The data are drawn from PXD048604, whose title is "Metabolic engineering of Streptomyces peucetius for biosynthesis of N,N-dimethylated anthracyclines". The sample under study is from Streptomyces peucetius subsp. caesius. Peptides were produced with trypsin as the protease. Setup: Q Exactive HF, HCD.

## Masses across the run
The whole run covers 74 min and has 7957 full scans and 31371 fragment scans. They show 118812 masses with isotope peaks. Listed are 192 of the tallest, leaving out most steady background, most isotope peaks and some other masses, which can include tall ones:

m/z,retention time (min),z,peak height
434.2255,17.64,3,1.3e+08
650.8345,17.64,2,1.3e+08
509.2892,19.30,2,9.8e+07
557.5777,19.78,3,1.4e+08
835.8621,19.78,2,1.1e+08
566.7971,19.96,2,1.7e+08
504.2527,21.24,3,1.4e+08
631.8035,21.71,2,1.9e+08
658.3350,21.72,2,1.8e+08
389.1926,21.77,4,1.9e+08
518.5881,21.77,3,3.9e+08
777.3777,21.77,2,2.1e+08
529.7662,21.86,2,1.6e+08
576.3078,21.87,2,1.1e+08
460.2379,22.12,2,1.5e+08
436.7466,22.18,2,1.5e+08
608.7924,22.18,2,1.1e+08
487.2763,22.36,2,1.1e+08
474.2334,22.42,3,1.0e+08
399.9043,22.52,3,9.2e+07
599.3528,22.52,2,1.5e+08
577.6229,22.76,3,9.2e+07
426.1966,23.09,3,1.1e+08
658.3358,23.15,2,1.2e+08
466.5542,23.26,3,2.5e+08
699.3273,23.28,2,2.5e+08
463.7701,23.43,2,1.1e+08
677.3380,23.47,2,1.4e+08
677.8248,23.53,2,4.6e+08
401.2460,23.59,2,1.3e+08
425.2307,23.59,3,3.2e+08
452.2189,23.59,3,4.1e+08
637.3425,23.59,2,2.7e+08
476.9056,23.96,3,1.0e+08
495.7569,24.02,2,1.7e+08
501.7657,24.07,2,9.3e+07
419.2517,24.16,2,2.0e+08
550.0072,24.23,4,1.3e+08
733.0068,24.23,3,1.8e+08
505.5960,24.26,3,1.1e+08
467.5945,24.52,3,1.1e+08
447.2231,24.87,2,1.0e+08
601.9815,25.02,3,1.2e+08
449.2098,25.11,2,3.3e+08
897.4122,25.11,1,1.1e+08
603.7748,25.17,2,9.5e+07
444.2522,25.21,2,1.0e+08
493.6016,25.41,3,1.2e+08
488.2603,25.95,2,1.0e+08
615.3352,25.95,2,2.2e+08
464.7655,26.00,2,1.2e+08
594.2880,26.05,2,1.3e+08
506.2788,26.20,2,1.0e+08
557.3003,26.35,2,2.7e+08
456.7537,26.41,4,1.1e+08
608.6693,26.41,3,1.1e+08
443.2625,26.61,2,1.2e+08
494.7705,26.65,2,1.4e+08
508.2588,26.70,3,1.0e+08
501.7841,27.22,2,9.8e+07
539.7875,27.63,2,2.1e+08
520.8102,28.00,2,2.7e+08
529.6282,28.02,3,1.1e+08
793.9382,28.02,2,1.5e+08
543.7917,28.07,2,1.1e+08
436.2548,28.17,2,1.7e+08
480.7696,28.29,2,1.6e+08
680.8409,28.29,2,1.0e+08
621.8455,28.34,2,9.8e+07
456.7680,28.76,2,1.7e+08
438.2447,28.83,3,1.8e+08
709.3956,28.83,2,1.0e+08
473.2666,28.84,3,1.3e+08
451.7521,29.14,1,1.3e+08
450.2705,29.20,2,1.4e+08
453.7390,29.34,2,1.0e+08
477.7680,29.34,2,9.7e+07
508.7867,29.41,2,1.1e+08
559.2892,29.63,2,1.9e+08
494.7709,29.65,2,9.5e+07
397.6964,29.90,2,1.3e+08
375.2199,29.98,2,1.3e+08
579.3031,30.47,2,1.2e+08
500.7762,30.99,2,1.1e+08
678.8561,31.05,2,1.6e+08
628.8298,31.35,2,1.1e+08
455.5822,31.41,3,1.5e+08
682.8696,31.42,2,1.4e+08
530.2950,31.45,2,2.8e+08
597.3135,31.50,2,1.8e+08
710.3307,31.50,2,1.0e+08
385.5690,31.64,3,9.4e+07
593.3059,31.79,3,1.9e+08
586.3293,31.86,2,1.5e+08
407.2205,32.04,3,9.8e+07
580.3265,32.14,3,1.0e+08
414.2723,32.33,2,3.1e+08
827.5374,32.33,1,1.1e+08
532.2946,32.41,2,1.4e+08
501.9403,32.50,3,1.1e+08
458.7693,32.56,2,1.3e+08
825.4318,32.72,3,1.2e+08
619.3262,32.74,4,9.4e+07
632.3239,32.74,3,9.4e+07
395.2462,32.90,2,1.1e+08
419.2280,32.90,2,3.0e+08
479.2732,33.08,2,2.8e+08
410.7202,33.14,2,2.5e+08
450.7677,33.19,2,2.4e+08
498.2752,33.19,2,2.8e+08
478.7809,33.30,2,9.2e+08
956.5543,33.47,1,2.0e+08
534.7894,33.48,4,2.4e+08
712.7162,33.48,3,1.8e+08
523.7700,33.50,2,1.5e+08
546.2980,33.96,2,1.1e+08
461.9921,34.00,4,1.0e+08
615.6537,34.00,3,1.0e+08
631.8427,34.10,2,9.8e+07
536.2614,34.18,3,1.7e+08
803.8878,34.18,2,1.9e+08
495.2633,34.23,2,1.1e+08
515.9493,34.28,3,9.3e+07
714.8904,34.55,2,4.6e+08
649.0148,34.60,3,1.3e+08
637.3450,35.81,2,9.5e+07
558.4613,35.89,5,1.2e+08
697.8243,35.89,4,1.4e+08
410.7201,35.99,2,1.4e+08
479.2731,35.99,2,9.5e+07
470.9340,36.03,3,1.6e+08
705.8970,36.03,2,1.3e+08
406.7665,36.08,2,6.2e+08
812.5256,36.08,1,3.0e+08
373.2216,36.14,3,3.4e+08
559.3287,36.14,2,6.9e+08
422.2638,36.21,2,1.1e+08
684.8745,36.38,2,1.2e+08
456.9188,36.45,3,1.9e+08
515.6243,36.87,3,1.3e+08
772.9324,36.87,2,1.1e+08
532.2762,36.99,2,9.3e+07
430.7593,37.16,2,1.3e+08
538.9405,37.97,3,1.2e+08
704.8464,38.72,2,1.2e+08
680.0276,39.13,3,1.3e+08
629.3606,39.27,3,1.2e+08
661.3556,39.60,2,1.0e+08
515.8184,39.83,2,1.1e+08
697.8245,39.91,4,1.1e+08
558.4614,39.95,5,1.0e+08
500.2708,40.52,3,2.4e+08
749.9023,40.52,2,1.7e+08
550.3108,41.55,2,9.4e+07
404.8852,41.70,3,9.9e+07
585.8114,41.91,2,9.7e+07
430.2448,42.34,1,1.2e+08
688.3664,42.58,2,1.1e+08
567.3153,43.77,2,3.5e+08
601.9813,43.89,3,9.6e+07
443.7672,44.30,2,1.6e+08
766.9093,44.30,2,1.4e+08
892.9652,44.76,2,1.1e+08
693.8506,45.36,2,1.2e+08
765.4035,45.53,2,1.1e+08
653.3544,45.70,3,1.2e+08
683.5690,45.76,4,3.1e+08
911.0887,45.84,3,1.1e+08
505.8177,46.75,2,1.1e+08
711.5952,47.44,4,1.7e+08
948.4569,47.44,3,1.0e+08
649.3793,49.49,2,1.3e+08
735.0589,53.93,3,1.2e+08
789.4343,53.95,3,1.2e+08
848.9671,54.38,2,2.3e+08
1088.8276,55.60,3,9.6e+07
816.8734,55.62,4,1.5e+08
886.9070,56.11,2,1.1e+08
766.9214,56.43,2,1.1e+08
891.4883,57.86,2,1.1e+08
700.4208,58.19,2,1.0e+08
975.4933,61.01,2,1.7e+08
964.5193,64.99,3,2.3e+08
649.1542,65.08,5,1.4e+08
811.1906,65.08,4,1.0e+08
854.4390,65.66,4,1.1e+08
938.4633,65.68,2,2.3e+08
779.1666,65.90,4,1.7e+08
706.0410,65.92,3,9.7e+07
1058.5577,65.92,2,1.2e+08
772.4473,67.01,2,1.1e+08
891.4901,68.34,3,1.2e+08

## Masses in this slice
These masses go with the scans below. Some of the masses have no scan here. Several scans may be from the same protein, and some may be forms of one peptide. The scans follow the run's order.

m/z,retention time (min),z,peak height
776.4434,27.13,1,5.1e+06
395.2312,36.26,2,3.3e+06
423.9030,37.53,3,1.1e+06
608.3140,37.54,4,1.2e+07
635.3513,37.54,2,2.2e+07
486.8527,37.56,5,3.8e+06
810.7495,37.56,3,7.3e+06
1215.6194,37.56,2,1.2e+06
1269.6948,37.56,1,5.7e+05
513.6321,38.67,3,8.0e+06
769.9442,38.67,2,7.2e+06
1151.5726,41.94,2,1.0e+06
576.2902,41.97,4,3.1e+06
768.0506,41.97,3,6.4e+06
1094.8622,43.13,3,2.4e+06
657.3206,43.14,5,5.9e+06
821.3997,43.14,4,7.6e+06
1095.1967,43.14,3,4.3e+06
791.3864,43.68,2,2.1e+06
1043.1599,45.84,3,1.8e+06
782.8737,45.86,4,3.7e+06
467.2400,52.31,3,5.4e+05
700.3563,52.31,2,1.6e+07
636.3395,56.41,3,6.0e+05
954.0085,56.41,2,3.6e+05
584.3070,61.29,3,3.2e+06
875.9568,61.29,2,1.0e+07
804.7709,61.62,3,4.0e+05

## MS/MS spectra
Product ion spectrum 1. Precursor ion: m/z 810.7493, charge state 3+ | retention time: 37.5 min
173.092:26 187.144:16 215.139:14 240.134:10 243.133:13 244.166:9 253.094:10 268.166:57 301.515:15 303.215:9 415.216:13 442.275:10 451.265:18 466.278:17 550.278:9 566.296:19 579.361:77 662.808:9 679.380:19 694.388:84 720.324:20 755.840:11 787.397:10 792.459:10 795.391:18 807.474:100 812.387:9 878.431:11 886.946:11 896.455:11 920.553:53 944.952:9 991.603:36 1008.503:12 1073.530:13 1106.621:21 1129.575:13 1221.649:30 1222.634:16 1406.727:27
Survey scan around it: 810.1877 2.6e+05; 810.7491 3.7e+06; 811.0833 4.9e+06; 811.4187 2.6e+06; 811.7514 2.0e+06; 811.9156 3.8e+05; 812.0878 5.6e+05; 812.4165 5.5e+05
Best match: ATLEKDHTQGQDDALLDIYRK
How sure: near certain, 99%
Also possible: n/a
Protein: DNA-directed RNA polymerase subunit beta (rpoB, A0ABY6IC83)
Explained peaks: 173.092 b2; 187.144 int TL-28; 215.139 int TL; 243.133 int LE; 253.094 int DH; 268.166 b3-18; 303.215 y2; 415.216 b4; 466.278 y3; 579.361 y4; 662.808 b12^2; 694.388 y5; 720.324 b13^2; 755.840 b14^2; 795.391 b7; 807.474 y6; 812.387 b15^2; 878.431 b8-18; 886.946 y15^2; 896.455 b8; 920.553 y7; 991.603 y8; 1008.503 y17^2; 1106.621 y9; 1129.575 y19^2; 1221.649 y10; 1406.727 y12

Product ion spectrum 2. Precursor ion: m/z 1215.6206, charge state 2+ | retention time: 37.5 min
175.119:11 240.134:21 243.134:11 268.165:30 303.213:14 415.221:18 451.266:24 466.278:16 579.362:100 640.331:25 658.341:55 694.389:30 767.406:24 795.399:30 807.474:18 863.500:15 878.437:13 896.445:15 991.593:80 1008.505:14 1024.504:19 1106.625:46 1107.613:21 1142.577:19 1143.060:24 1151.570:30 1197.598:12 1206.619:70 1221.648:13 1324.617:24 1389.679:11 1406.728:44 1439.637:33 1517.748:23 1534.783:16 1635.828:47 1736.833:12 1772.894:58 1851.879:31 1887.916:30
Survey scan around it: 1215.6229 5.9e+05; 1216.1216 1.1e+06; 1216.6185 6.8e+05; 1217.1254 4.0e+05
The same neutral mass as scan 1, at another charge and at about the same time. The peaks in common include scan 1's y4, y5, y6, y8, y9, y10, y12 and y17^2.
Best match: ATLEKDHTQGQDDALLDIYRK
How sure: near certain, 99%
Also possible: n/a
Protein: DNA-directed RNA polymerase subunit beta (rpoB, A0ABY6IC83)
Explained peaks: 243.134 int LE; 268.165 b3-18; 303.213 y2; 415.221 b4; 466.278 y3; 579.362 y4; 640.331 b6-18; 658.341 b6; 694.389 y5; 767.406 a7; 795.399 b7; 807.474 y6; 878.437 b8-18; 896.445 b8; 991.593 y8; 1008.505 y17^2; 1024.504 b9; 1106.625 y9; 1142.577 b20^2; 1206.619 p-18^2; 1221.648 y10; 1324.617 b12; 1406.728 y12; 1439.637 b13; 1517.748 y13-17; 1534.783 y13; 1635.828 y14; 1736.833 b16; 1772.894 y15; 1851.879 b17; 1887.916 y16

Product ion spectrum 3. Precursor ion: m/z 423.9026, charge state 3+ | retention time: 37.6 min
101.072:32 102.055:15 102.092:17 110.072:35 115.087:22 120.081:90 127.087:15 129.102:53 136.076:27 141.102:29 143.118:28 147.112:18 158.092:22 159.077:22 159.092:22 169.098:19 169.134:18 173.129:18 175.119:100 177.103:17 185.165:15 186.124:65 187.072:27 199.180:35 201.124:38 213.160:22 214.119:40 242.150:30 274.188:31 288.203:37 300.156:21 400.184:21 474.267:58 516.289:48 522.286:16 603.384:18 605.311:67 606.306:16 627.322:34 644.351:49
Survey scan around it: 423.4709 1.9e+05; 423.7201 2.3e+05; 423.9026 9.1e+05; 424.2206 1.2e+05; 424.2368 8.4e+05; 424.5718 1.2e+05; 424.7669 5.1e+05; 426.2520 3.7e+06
Best match: NVGELIQNQVR
How sure: near certain, 99%
Also possible: n/a
Protein: DNA-directed RNA polymerase subunit beta (rpoB, A0ABY6IC83)
Explained peaks: 101.072 Q immonium; 102.055 E immonium; 158.092 y1-17; 175.119 y1; 186.124 a2; 214.119 b2; 274.188 y2; 300.156 int GEL; 400.184 b4; 516.289 y4; 627.322 y5-17; 644.351 y5

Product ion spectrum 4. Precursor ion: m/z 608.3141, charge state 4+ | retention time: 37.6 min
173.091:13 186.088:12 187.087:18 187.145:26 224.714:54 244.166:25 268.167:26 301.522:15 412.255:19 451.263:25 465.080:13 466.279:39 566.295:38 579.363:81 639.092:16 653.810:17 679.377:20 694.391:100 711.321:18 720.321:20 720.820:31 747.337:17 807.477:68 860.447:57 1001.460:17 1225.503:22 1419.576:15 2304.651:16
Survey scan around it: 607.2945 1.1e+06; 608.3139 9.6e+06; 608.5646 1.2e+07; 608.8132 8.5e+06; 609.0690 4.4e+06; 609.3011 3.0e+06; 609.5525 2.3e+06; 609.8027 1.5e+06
The same neutral mass as scan 2, at another charge and at about the same time. The peaks in common include scan 2's y3, y4, y5 and y6.
Best match: ATLEKDHTQGQDDALLDIYRK
How sure: very likely, 90%
Also possible: n/a
Protein: DNA-directed RNA polymerase subunit beta (rpoB, A0ABY6IC83)
Explained peaks: 173.091 b2; 186.088 int QG; 268.167 b3-18; 466.279 y3; 579.363 y4; 653.810 b12-18^2; 694.391 y5; 711.321 b13-18^2; 720.321 b13^2; 720.820 b13^2 isotope; 747.337 b14-17^2; 807.477 y6

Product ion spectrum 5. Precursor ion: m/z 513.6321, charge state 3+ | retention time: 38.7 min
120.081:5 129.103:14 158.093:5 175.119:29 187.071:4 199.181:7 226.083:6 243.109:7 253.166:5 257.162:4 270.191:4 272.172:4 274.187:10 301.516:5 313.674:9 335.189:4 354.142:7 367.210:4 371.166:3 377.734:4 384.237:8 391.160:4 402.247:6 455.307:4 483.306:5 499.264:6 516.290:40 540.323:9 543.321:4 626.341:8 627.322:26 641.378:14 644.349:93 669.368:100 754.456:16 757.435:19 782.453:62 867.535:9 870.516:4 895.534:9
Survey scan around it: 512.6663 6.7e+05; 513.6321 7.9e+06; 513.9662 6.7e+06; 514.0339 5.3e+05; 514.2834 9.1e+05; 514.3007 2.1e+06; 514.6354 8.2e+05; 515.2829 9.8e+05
Against scan 3, the neutral mass is about 269.19 Da heavier. The peaks in common include that scan's y1, y2, y4 and y5. Moved by the same mass: that scan's b2 to 483.306 (b4 here), b4 to 669.368 (b6 here).
Best match: LRNVGELIQNQVR
How sure: near certain, 99%
Also possible: n/a
Protein: DNA-directed RNA polymerase subunit beta (rpoB, A0ABY6IC83)
Explained peaks: 158.093 y1-17; 175.119 y1; 187.071 int GE; 243.109 int QN; 253.166 b2-17; 257.162 y2-17; 270.191 b2; 274.187 y2; 335.189 b6^2; 367.210 b3-17; 371.166 int QNQ; 384.237 b3; 402.247 y3; 455.307 a4; 483.306 b4; 499.264 y4-17; 516.290 y4; 540.323 b5; 626.341 y11-18^2; 627.322 y5-17; 641.378 a6; 644.349 y5; 669.368 b6; 754.456 a7; 757.435 y6; 782.453 b7; 870.516 y7; 895.534 b8

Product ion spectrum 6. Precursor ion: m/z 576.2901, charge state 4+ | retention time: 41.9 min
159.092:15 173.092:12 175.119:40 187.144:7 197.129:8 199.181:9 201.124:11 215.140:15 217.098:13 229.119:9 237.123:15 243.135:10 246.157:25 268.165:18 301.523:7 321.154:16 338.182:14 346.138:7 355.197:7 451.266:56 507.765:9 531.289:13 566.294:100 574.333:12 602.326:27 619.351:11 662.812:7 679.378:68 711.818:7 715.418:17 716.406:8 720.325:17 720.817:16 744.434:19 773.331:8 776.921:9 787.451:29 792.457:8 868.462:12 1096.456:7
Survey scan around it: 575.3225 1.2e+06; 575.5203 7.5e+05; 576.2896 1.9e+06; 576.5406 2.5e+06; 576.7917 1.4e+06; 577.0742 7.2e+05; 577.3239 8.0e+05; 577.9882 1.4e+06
Relative to scan 1, this peptide measures about 128.09 Da lighter. Recurring here: scan 1's b2, b12^2 and b13^2. Shifted by that mass: that scan's y2 to 175.119 (y1 here), y3 to 338.182 (y2 here), y4 to 451.266 (y3 here), y5 to 566.294 (y4 here), y6 to 679.378 (y5 here).
Best match: ATLEKDHTQGQDDALLDIYR
How sure: very likely, 90%
Also possible: n/a
Protein: DNA-directed RNA polymerase subunit beta (rpoB, A0ABY6IC83)
Explained peaks: 173.092 b2; 175.119 y1; 187.144 int TL-28; 197.129 int TL-18; 201.124 int LD-28; 215.140 int TL; 229.119 int LD; 243.135 int LE; 268.165 b3-18; 321.154 y2-17; 338.182 y2; 451.266 y3; 566.294 y4; 662.812 b12^2; 679.378 y5; 711.818 b13-17^2; 720.325 b13^2; 792.457 y6

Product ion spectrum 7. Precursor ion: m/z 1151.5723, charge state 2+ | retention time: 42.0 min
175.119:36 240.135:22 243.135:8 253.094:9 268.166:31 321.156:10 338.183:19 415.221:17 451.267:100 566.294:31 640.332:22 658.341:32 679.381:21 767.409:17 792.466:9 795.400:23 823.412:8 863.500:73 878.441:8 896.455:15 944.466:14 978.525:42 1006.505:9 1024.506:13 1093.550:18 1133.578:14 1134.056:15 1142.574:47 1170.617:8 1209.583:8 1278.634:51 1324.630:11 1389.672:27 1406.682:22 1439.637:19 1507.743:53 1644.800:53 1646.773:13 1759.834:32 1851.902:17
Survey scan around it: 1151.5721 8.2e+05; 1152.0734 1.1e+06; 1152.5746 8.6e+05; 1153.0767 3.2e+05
The same neutral mass as scan 6, in a different charge state and at about the same time. Shared peaks include that scan's y1, y2, y3, y4, y5 and y6.
Best match: ATLEKDHTQGQDDALLDIYR
How sure: near certain, 99%
Also possible: n/a
Protein: DNA-directed RNA polymerase subunit beta (rpoB, A0ABY6IC83)
Explained peaks: 175.119 y1; 243.135 int LE; 253.094 int DH; 268.166 b3-18; 321.156 y2-17; 338.183 y2; 415.221 b4; 451.267 y3; 566.294 y4; 640.332 b6-18; 658.341 b6; 679.381 y5; 767.409 a7; 792.466 y6; 795.400 b7; 863.500 y7; 878.441 b8-18; 896.455 b8; 944.466 y16^2; 978.525 y8; 1006.505 b9-18; 1024.506 b9; 1093.550 y9; 1142.574 p-18^2; 1209.583 b11; 1278.634 y11; 1389.672 y12-17; 1406.682 y12; 1439.637 b13; 1507.743 y13; 1644.800 y14; 1759.834 y15

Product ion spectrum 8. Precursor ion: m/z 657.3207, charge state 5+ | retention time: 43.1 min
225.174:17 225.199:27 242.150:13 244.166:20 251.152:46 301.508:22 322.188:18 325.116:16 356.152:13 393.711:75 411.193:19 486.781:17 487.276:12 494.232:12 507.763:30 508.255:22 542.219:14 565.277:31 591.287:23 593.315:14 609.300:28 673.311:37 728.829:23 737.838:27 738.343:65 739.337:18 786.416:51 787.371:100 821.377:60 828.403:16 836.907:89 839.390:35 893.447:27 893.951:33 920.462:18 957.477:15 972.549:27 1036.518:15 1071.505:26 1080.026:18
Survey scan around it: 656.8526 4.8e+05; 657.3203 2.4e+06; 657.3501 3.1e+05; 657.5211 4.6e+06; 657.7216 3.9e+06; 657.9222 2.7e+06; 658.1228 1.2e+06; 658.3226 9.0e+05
Best match: LHAGETETVGESGTQIVVETDDIDHFGNRR
How sure: near certain, 99%
Also possible: n/a
Protein: DNA-directed RNA polymerase subunit beta (rpoB, A0ABY6IC83)
Explained peaks: 242.150 int QI; 251.152 b2; 322.188 b3; 393.711 y6^2; 411.193 b8-18^2; 507.763 y8^2; 508.255 b5; 565.277 y9^2; 591.287 b6-18; 609.300 b6; 673.311 y11^2; 728.829 y12-18^2; 737.838 y12^2; 738.343 b7; 786.416 y6; 787.371 y13^2; 821.377 b8-18; 836.907 y14^2; 839.390 b8; 893.447 y15^2; 893.951 y15^2 isotope; 957.477 y16^2; 1036.518 y18^2; 1071.505 y19-17^2; 1080.026 y19^2

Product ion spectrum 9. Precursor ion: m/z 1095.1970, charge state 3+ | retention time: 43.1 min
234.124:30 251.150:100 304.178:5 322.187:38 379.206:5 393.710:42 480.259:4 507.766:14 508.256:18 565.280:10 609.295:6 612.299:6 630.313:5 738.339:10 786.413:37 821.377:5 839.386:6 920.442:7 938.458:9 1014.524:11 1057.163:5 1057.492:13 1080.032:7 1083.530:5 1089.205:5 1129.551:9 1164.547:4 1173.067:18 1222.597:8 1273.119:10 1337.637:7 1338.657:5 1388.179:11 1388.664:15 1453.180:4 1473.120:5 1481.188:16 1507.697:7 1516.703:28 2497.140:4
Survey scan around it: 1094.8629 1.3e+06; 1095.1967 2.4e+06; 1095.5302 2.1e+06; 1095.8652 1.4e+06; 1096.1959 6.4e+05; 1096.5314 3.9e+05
Best match: LHAGETETVGESGTQIVVETDDIDHFGNRR with an M+1 precursor
How sure: very likely, 90%
Also possible: n/a
Protein: DNA-directed RNA polymerase subunit beta (rpoB, A0ABY6IC83)
Explained peaks: 251.150 b2; 304.178 b3-18; 322.187 b3; 379.206 b4; 393.710 y6^2; 480.259 a5; 507.766 y8^2; 508.256 b5; 565.280 y9^2; 609.295 b6; 738.339 b7; 786.413 y6; 821.377 b8-18; 839.386 b8; 920.442 b9-18; 938.458 b9; 1014.524 y8; 1057.163 y29^3; 1057.492 y29^3 isotope; 1080.032 y19^2; 1129.551 y9; 1164.547 y21-17^2; 1173.067 y21^2; 1222.597 y22^2; 1273.119 y23^2; 1337.637 y24^2; 1388.179 y25^2; 1481.188 y27^2; 1507.697 y28-18^2; 1516.703 y28^2; 2497.140 b24

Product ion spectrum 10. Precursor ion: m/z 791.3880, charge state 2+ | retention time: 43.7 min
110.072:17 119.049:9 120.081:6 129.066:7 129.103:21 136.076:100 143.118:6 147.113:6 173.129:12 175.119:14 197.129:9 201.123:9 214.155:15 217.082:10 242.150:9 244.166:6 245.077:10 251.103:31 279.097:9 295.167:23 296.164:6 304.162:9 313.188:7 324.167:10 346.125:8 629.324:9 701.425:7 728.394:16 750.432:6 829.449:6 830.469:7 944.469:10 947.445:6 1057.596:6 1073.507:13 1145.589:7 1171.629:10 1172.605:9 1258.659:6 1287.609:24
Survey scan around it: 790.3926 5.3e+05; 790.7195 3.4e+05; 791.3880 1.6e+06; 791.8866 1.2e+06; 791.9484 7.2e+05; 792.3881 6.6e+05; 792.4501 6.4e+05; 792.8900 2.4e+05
Best match: KVTDGQVTDEVDYL
How sure: very likely, 90%
Also possible: n/a
Protein: DNA-directed RNA polymerase subunit beta (rpoB, A0ABY6IC83)
Explained peaks: 136.076 Y immonium; 295.167 y2; 346.125 int TDE; 629.324 b6; 728.394 b7; 829.449 b8; 944.469 b9; 1073.507 b10; 1287.609 b12

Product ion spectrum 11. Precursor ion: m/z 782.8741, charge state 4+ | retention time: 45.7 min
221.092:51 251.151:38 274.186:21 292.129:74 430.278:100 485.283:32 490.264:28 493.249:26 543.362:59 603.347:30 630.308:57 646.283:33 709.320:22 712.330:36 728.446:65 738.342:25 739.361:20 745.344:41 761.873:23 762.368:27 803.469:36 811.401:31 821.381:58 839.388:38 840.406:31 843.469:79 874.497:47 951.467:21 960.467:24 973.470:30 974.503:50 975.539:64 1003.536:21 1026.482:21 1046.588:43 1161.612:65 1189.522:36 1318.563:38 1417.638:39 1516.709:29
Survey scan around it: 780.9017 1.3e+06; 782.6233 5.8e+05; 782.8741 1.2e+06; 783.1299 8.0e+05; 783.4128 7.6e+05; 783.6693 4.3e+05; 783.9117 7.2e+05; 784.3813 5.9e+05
Best match: LHAGETETVGESGTQIVVETDDIDHFGNR with an M+2 precursor
How sure: very likely, 90%
Also possible: n/a
Protein: DNA-directed RNA polymerase subunit beta (rpoB, A0ABY6IC83)
Explained peaks: 251.151 b2; 493.249 y4; 630.308 y5; 709.320 y12^2; 738.342 b7; 745.344 y6; 821.381 b8-18; 839.388 b8; 840.406 y7-18; 960.467 b19-18^2; 1189.522 y10; 1318.563 y11; 1417.638 y12; 1516.709 y13

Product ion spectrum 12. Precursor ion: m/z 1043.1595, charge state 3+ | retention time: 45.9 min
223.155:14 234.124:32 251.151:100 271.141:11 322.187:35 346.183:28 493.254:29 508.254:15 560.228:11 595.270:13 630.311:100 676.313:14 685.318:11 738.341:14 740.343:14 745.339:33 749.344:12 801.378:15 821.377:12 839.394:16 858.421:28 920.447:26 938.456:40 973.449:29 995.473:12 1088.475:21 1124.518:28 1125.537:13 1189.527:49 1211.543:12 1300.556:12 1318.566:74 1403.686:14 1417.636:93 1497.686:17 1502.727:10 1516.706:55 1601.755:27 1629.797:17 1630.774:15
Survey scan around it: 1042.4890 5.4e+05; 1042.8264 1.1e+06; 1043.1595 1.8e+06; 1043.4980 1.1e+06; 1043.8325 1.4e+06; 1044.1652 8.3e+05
Best match: LHAGETETVGESGTQIVVETDDIDHFGNR with an M+1 precursor
How sure: near certain, 99%
Also possible: n/a
Protein: DNA-directed RNA polymerase subunit beta (rpoB, A0ABY6IC83)
Explained peaks: 223.155 a2; 251.151 b2; 322.187 b3; 346.183 y3; 493.254 y4; 508.254 b5; 595.270 y10^2; 630.311 y5; 676.313 b14-18^2; 685.318 b14^2; 738.341 b7; 740.343 b15-18^2; 745.339 y6; 749.344 b15^2; 821.377 b8-18; 839.394 b8; 858.421 y7; 920.447 b9-18; 938.456 b9; 973.449 y8; 995.473 b10; 1088.475 y9; 1124.518 b11; 1189.527 y10; 1211.543 b12; 1300.556 y11-18; 1318.566 y11; 1417.636 y12; 1497.686 b15; 1516.706 y13; 1629.797 y14

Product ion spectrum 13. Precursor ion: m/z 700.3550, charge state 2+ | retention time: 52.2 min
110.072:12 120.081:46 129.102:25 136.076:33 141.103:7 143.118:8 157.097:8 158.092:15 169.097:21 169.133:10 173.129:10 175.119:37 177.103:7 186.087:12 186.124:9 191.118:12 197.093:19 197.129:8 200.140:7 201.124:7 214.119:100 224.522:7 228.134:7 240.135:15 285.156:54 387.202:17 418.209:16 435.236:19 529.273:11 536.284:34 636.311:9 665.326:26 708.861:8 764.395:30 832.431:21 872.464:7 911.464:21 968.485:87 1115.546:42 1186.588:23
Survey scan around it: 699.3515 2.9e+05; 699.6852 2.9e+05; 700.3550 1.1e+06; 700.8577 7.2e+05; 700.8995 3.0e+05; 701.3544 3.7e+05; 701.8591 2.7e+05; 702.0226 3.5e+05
Best match: VNAFGFVETPYR
How sure: near certain, 99%
Also possible: n/a
Protein: DNA-directed RNA polymerase subunit beta (rpoB, A0ABY6IC83)
Explained peaks: 120.081 F immonium; 136.076 Y immonium; 158.092 y1-17; 175.119 y1; 186.087 int NA; 186.124 a2; 197.093 b2-17; 214.119 b2; 285.156 b3; 418.209 y3-17; 435.236 y3; 536.284 y4; 636.311 b6; 665.326 y5; 764.395 y6; 911.464 y7; 968.485 y8; 1115.546 y9; 1186.588 y10

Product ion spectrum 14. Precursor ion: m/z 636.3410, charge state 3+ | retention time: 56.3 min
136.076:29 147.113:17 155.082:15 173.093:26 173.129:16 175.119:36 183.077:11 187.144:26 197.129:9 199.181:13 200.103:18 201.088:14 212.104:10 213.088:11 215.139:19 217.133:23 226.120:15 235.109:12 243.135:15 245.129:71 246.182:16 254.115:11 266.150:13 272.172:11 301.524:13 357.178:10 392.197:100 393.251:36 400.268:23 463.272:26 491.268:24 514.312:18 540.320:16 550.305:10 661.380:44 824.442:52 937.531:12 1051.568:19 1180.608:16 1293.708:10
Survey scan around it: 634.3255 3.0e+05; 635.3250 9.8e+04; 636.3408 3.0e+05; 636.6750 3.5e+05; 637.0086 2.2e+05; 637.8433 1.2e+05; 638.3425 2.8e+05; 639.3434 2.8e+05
Best match: EAAQTLLENLYFNPKR
How sure: near certain, 99%
Also possible: n/a
Protein: DNA-directed RNA polymerase subunit beta (rpoB, A0ABY6IC83)
Explained peaks: 136.076 Y immonium; 173.093 a2; 175.119 y1; 183.077 b2-18; 201.088 b2; 254.115 b3-18; 357.178 int LEN; 400.268 y3; 514.312 y4; 661.380 y5; 824.442 y6; 937.531 y7; 1051.568 y8; 1180.608 y9; 1293.708 y10

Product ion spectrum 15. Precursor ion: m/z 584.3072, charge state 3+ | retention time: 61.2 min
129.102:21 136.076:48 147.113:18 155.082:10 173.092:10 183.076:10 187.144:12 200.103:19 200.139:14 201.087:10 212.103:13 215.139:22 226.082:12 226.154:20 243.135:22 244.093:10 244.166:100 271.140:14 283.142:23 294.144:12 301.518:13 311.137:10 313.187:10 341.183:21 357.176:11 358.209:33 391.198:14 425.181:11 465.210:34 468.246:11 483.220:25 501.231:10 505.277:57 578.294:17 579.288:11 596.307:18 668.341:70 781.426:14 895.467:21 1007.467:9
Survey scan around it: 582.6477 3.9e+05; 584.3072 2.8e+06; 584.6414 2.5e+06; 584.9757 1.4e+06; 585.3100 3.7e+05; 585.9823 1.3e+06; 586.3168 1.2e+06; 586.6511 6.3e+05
Against scan 14, this peptide measures about 156.10 Da lighter. The peaks in common include that scan's b2. Shifted by that mass: scan 14's y3 to 244.166 (y2 here), y4 to 358.209 (y3 here), y5 to 505.277 (y4 here), y6 to 668.341 (y5 here), y7 to 781.426 (y6 here).
Best match: EAAQTLLENLYFNPK
How sure: near certain, 99%
Also possible: n/a
Protein: DNA-directed RNA polymerase subunit beta (rpoB, A0ABY6IC83)
Explained peaks: 129.102 y1-18; 136.076 Y immonium; 147.113 y1; 173.092 a2; 183.076 b2-18; 187.144 int TL-28; 200.103 int AQ; 201.087 b2; 212.103 int NP; 215.139 int TL; 226.082 int EN-18; 226.154 y2-18; 243.135 int LE; 244.093 int EN; 244.166 y2; 271.140 int AAQ; 283.142 int YF-28; 311.137 int YF; 341.183 y3-17; 357.176 int LEN; 358.209 y3; 391.198 int NLY; 425.181 int YFN; 483.220 b5-18; 501.231 b5; 505.277 y4; 596.307 b6-18; 668.341 y5; 781.426 y6; 895.467 y7

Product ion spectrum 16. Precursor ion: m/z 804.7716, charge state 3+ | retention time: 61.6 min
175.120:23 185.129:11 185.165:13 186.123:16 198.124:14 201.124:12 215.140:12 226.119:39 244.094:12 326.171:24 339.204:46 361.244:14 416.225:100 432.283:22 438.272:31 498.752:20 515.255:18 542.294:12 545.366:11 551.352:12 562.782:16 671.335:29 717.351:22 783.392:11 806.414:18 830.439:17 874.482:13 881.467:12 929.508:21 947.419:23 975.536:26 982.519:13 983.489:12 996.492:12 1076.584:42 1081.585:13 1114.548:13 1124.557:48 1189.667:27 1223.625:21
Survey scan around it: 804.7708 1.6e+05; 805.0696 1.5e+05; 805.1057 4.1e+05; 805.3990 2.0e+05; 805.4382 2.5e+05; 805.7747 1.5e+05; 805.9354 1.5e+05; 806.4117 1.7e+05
Best match: K(+57.02)LGADEPLDAGVLTTDDVIATIK
How sure: toss-up, 50%
Also possible: (+57.02)-KLGADEPLDAGVLTTDDVIATIK [long shot, 35%]
Protein: DNA-directed RNA polymerase subunit beta (rpoB, A0ABY6IC83)
Explained peaks, assuming the first: 185.129 int IA; 215.140 int LT; 244.094 int GAD; 326.171 int PLD; 339.204 b3-17; 361.244 y3; 432.283 y4; 498.752 b9^2; 542.294 b5; 545.366 y5; 562.782 b11^2; 671.335 b6; 874.482 y8; 881.467 b8; 975.536 y9; 996.492 b9; 1076.584 y10; 1124.557 b11; 1189.667 y11; 1223.625 b12

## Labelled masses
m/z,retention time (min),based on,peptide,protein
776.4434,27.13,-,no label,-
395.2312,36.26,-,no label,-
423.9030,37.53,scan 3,NVGELIQNQVR,rpoB
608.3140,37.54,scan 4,ATLEKDHTQGQDDALLDIYRK,rpoB
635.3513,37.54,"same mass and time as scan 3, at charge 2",NVGELIQNQVR,rpoB
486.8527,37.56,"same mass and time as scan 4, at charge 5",ATLEKDHTQGQDDALLDIYRK,rpoB
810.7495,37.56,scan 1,ATLEKDHTQGQDDALLDIYRK,rpoB
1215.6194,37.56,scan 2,ATLEKDHTQGQDDALLDIYRK,rpoB
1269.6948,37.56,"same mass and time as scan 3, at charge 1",NVGELIQNQVR,rpoB
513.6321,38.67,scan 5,LRNVGELIQNQVR,rpoB
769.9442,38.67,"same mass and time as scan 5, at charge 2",LRNVGELIQNQVR,rpoB
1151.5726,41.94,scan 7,ATLEKDHTQGQDDALLDIYR,rpoB
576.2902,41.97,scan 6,ATLEKDHTQGQDDALLDIYR,rpoB
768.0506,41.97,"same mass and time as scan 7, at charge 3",ATLEKDHTQGQDDALLDIYR,rpoB
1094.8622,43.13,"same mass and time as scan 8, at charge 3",LHAGETETVGESGTQIVVETDDIDHFGNRR,rpoB
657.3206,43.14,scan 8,LHAGETETVGESGTQIVVETDDIDHFGNRR,rpoB
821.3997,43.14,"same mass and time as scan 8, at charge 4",LHAGETETVGESGTQIVVETDDIDHFGNRR,rpoB
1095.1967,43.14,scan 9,LHAGETETVGESGTQIVVETDDIDHFGNRR with an M+1 precursor,rpoB
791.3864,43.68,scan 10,KVTDGQVTDEVDYL,rpoB
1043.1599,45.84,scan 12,LHAGETETVGESGTQIVVETDDIDHFGNR with an M+1 precursor,rpoB
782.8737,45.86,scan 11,LHAGETETVGESGTQIVVETDDIDHFGNR with an M+2 precursor,rpoB
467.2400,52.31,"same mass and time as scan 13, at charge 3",VNAFGFVETPYR,rpoB
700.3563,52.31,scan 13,VNAFGFVETPYR,rpoB
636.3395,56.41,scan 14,EAAQTLLENLYFNPKR,rpoB
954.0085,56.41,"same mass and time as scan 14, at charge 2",EAAQTLLENLYFNPKR,rpoB
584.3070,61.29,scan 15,EAAQTLLENLYFNPK,rpoB
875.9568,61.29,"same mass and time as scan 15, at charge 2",EAAQTLLENLYFNPK,rpoB
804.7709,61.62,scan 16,K(+57.02)LGADEPLDAGVLTTDDVIATIK (site uncertain),rpoB

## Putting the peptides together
- Scans 1, 2, 3, 4, 5, 6, 7, 8, 9, 10, 11, 12, 13, 14, 15 and 16: 11 peptides of DNA-directed RNA polymerase subunit beta (rpoB, A0ABY6IC83). These scans cover residues 248-268, 278-293, 307-329, 334-376 and 492-517 of its 1160 residues.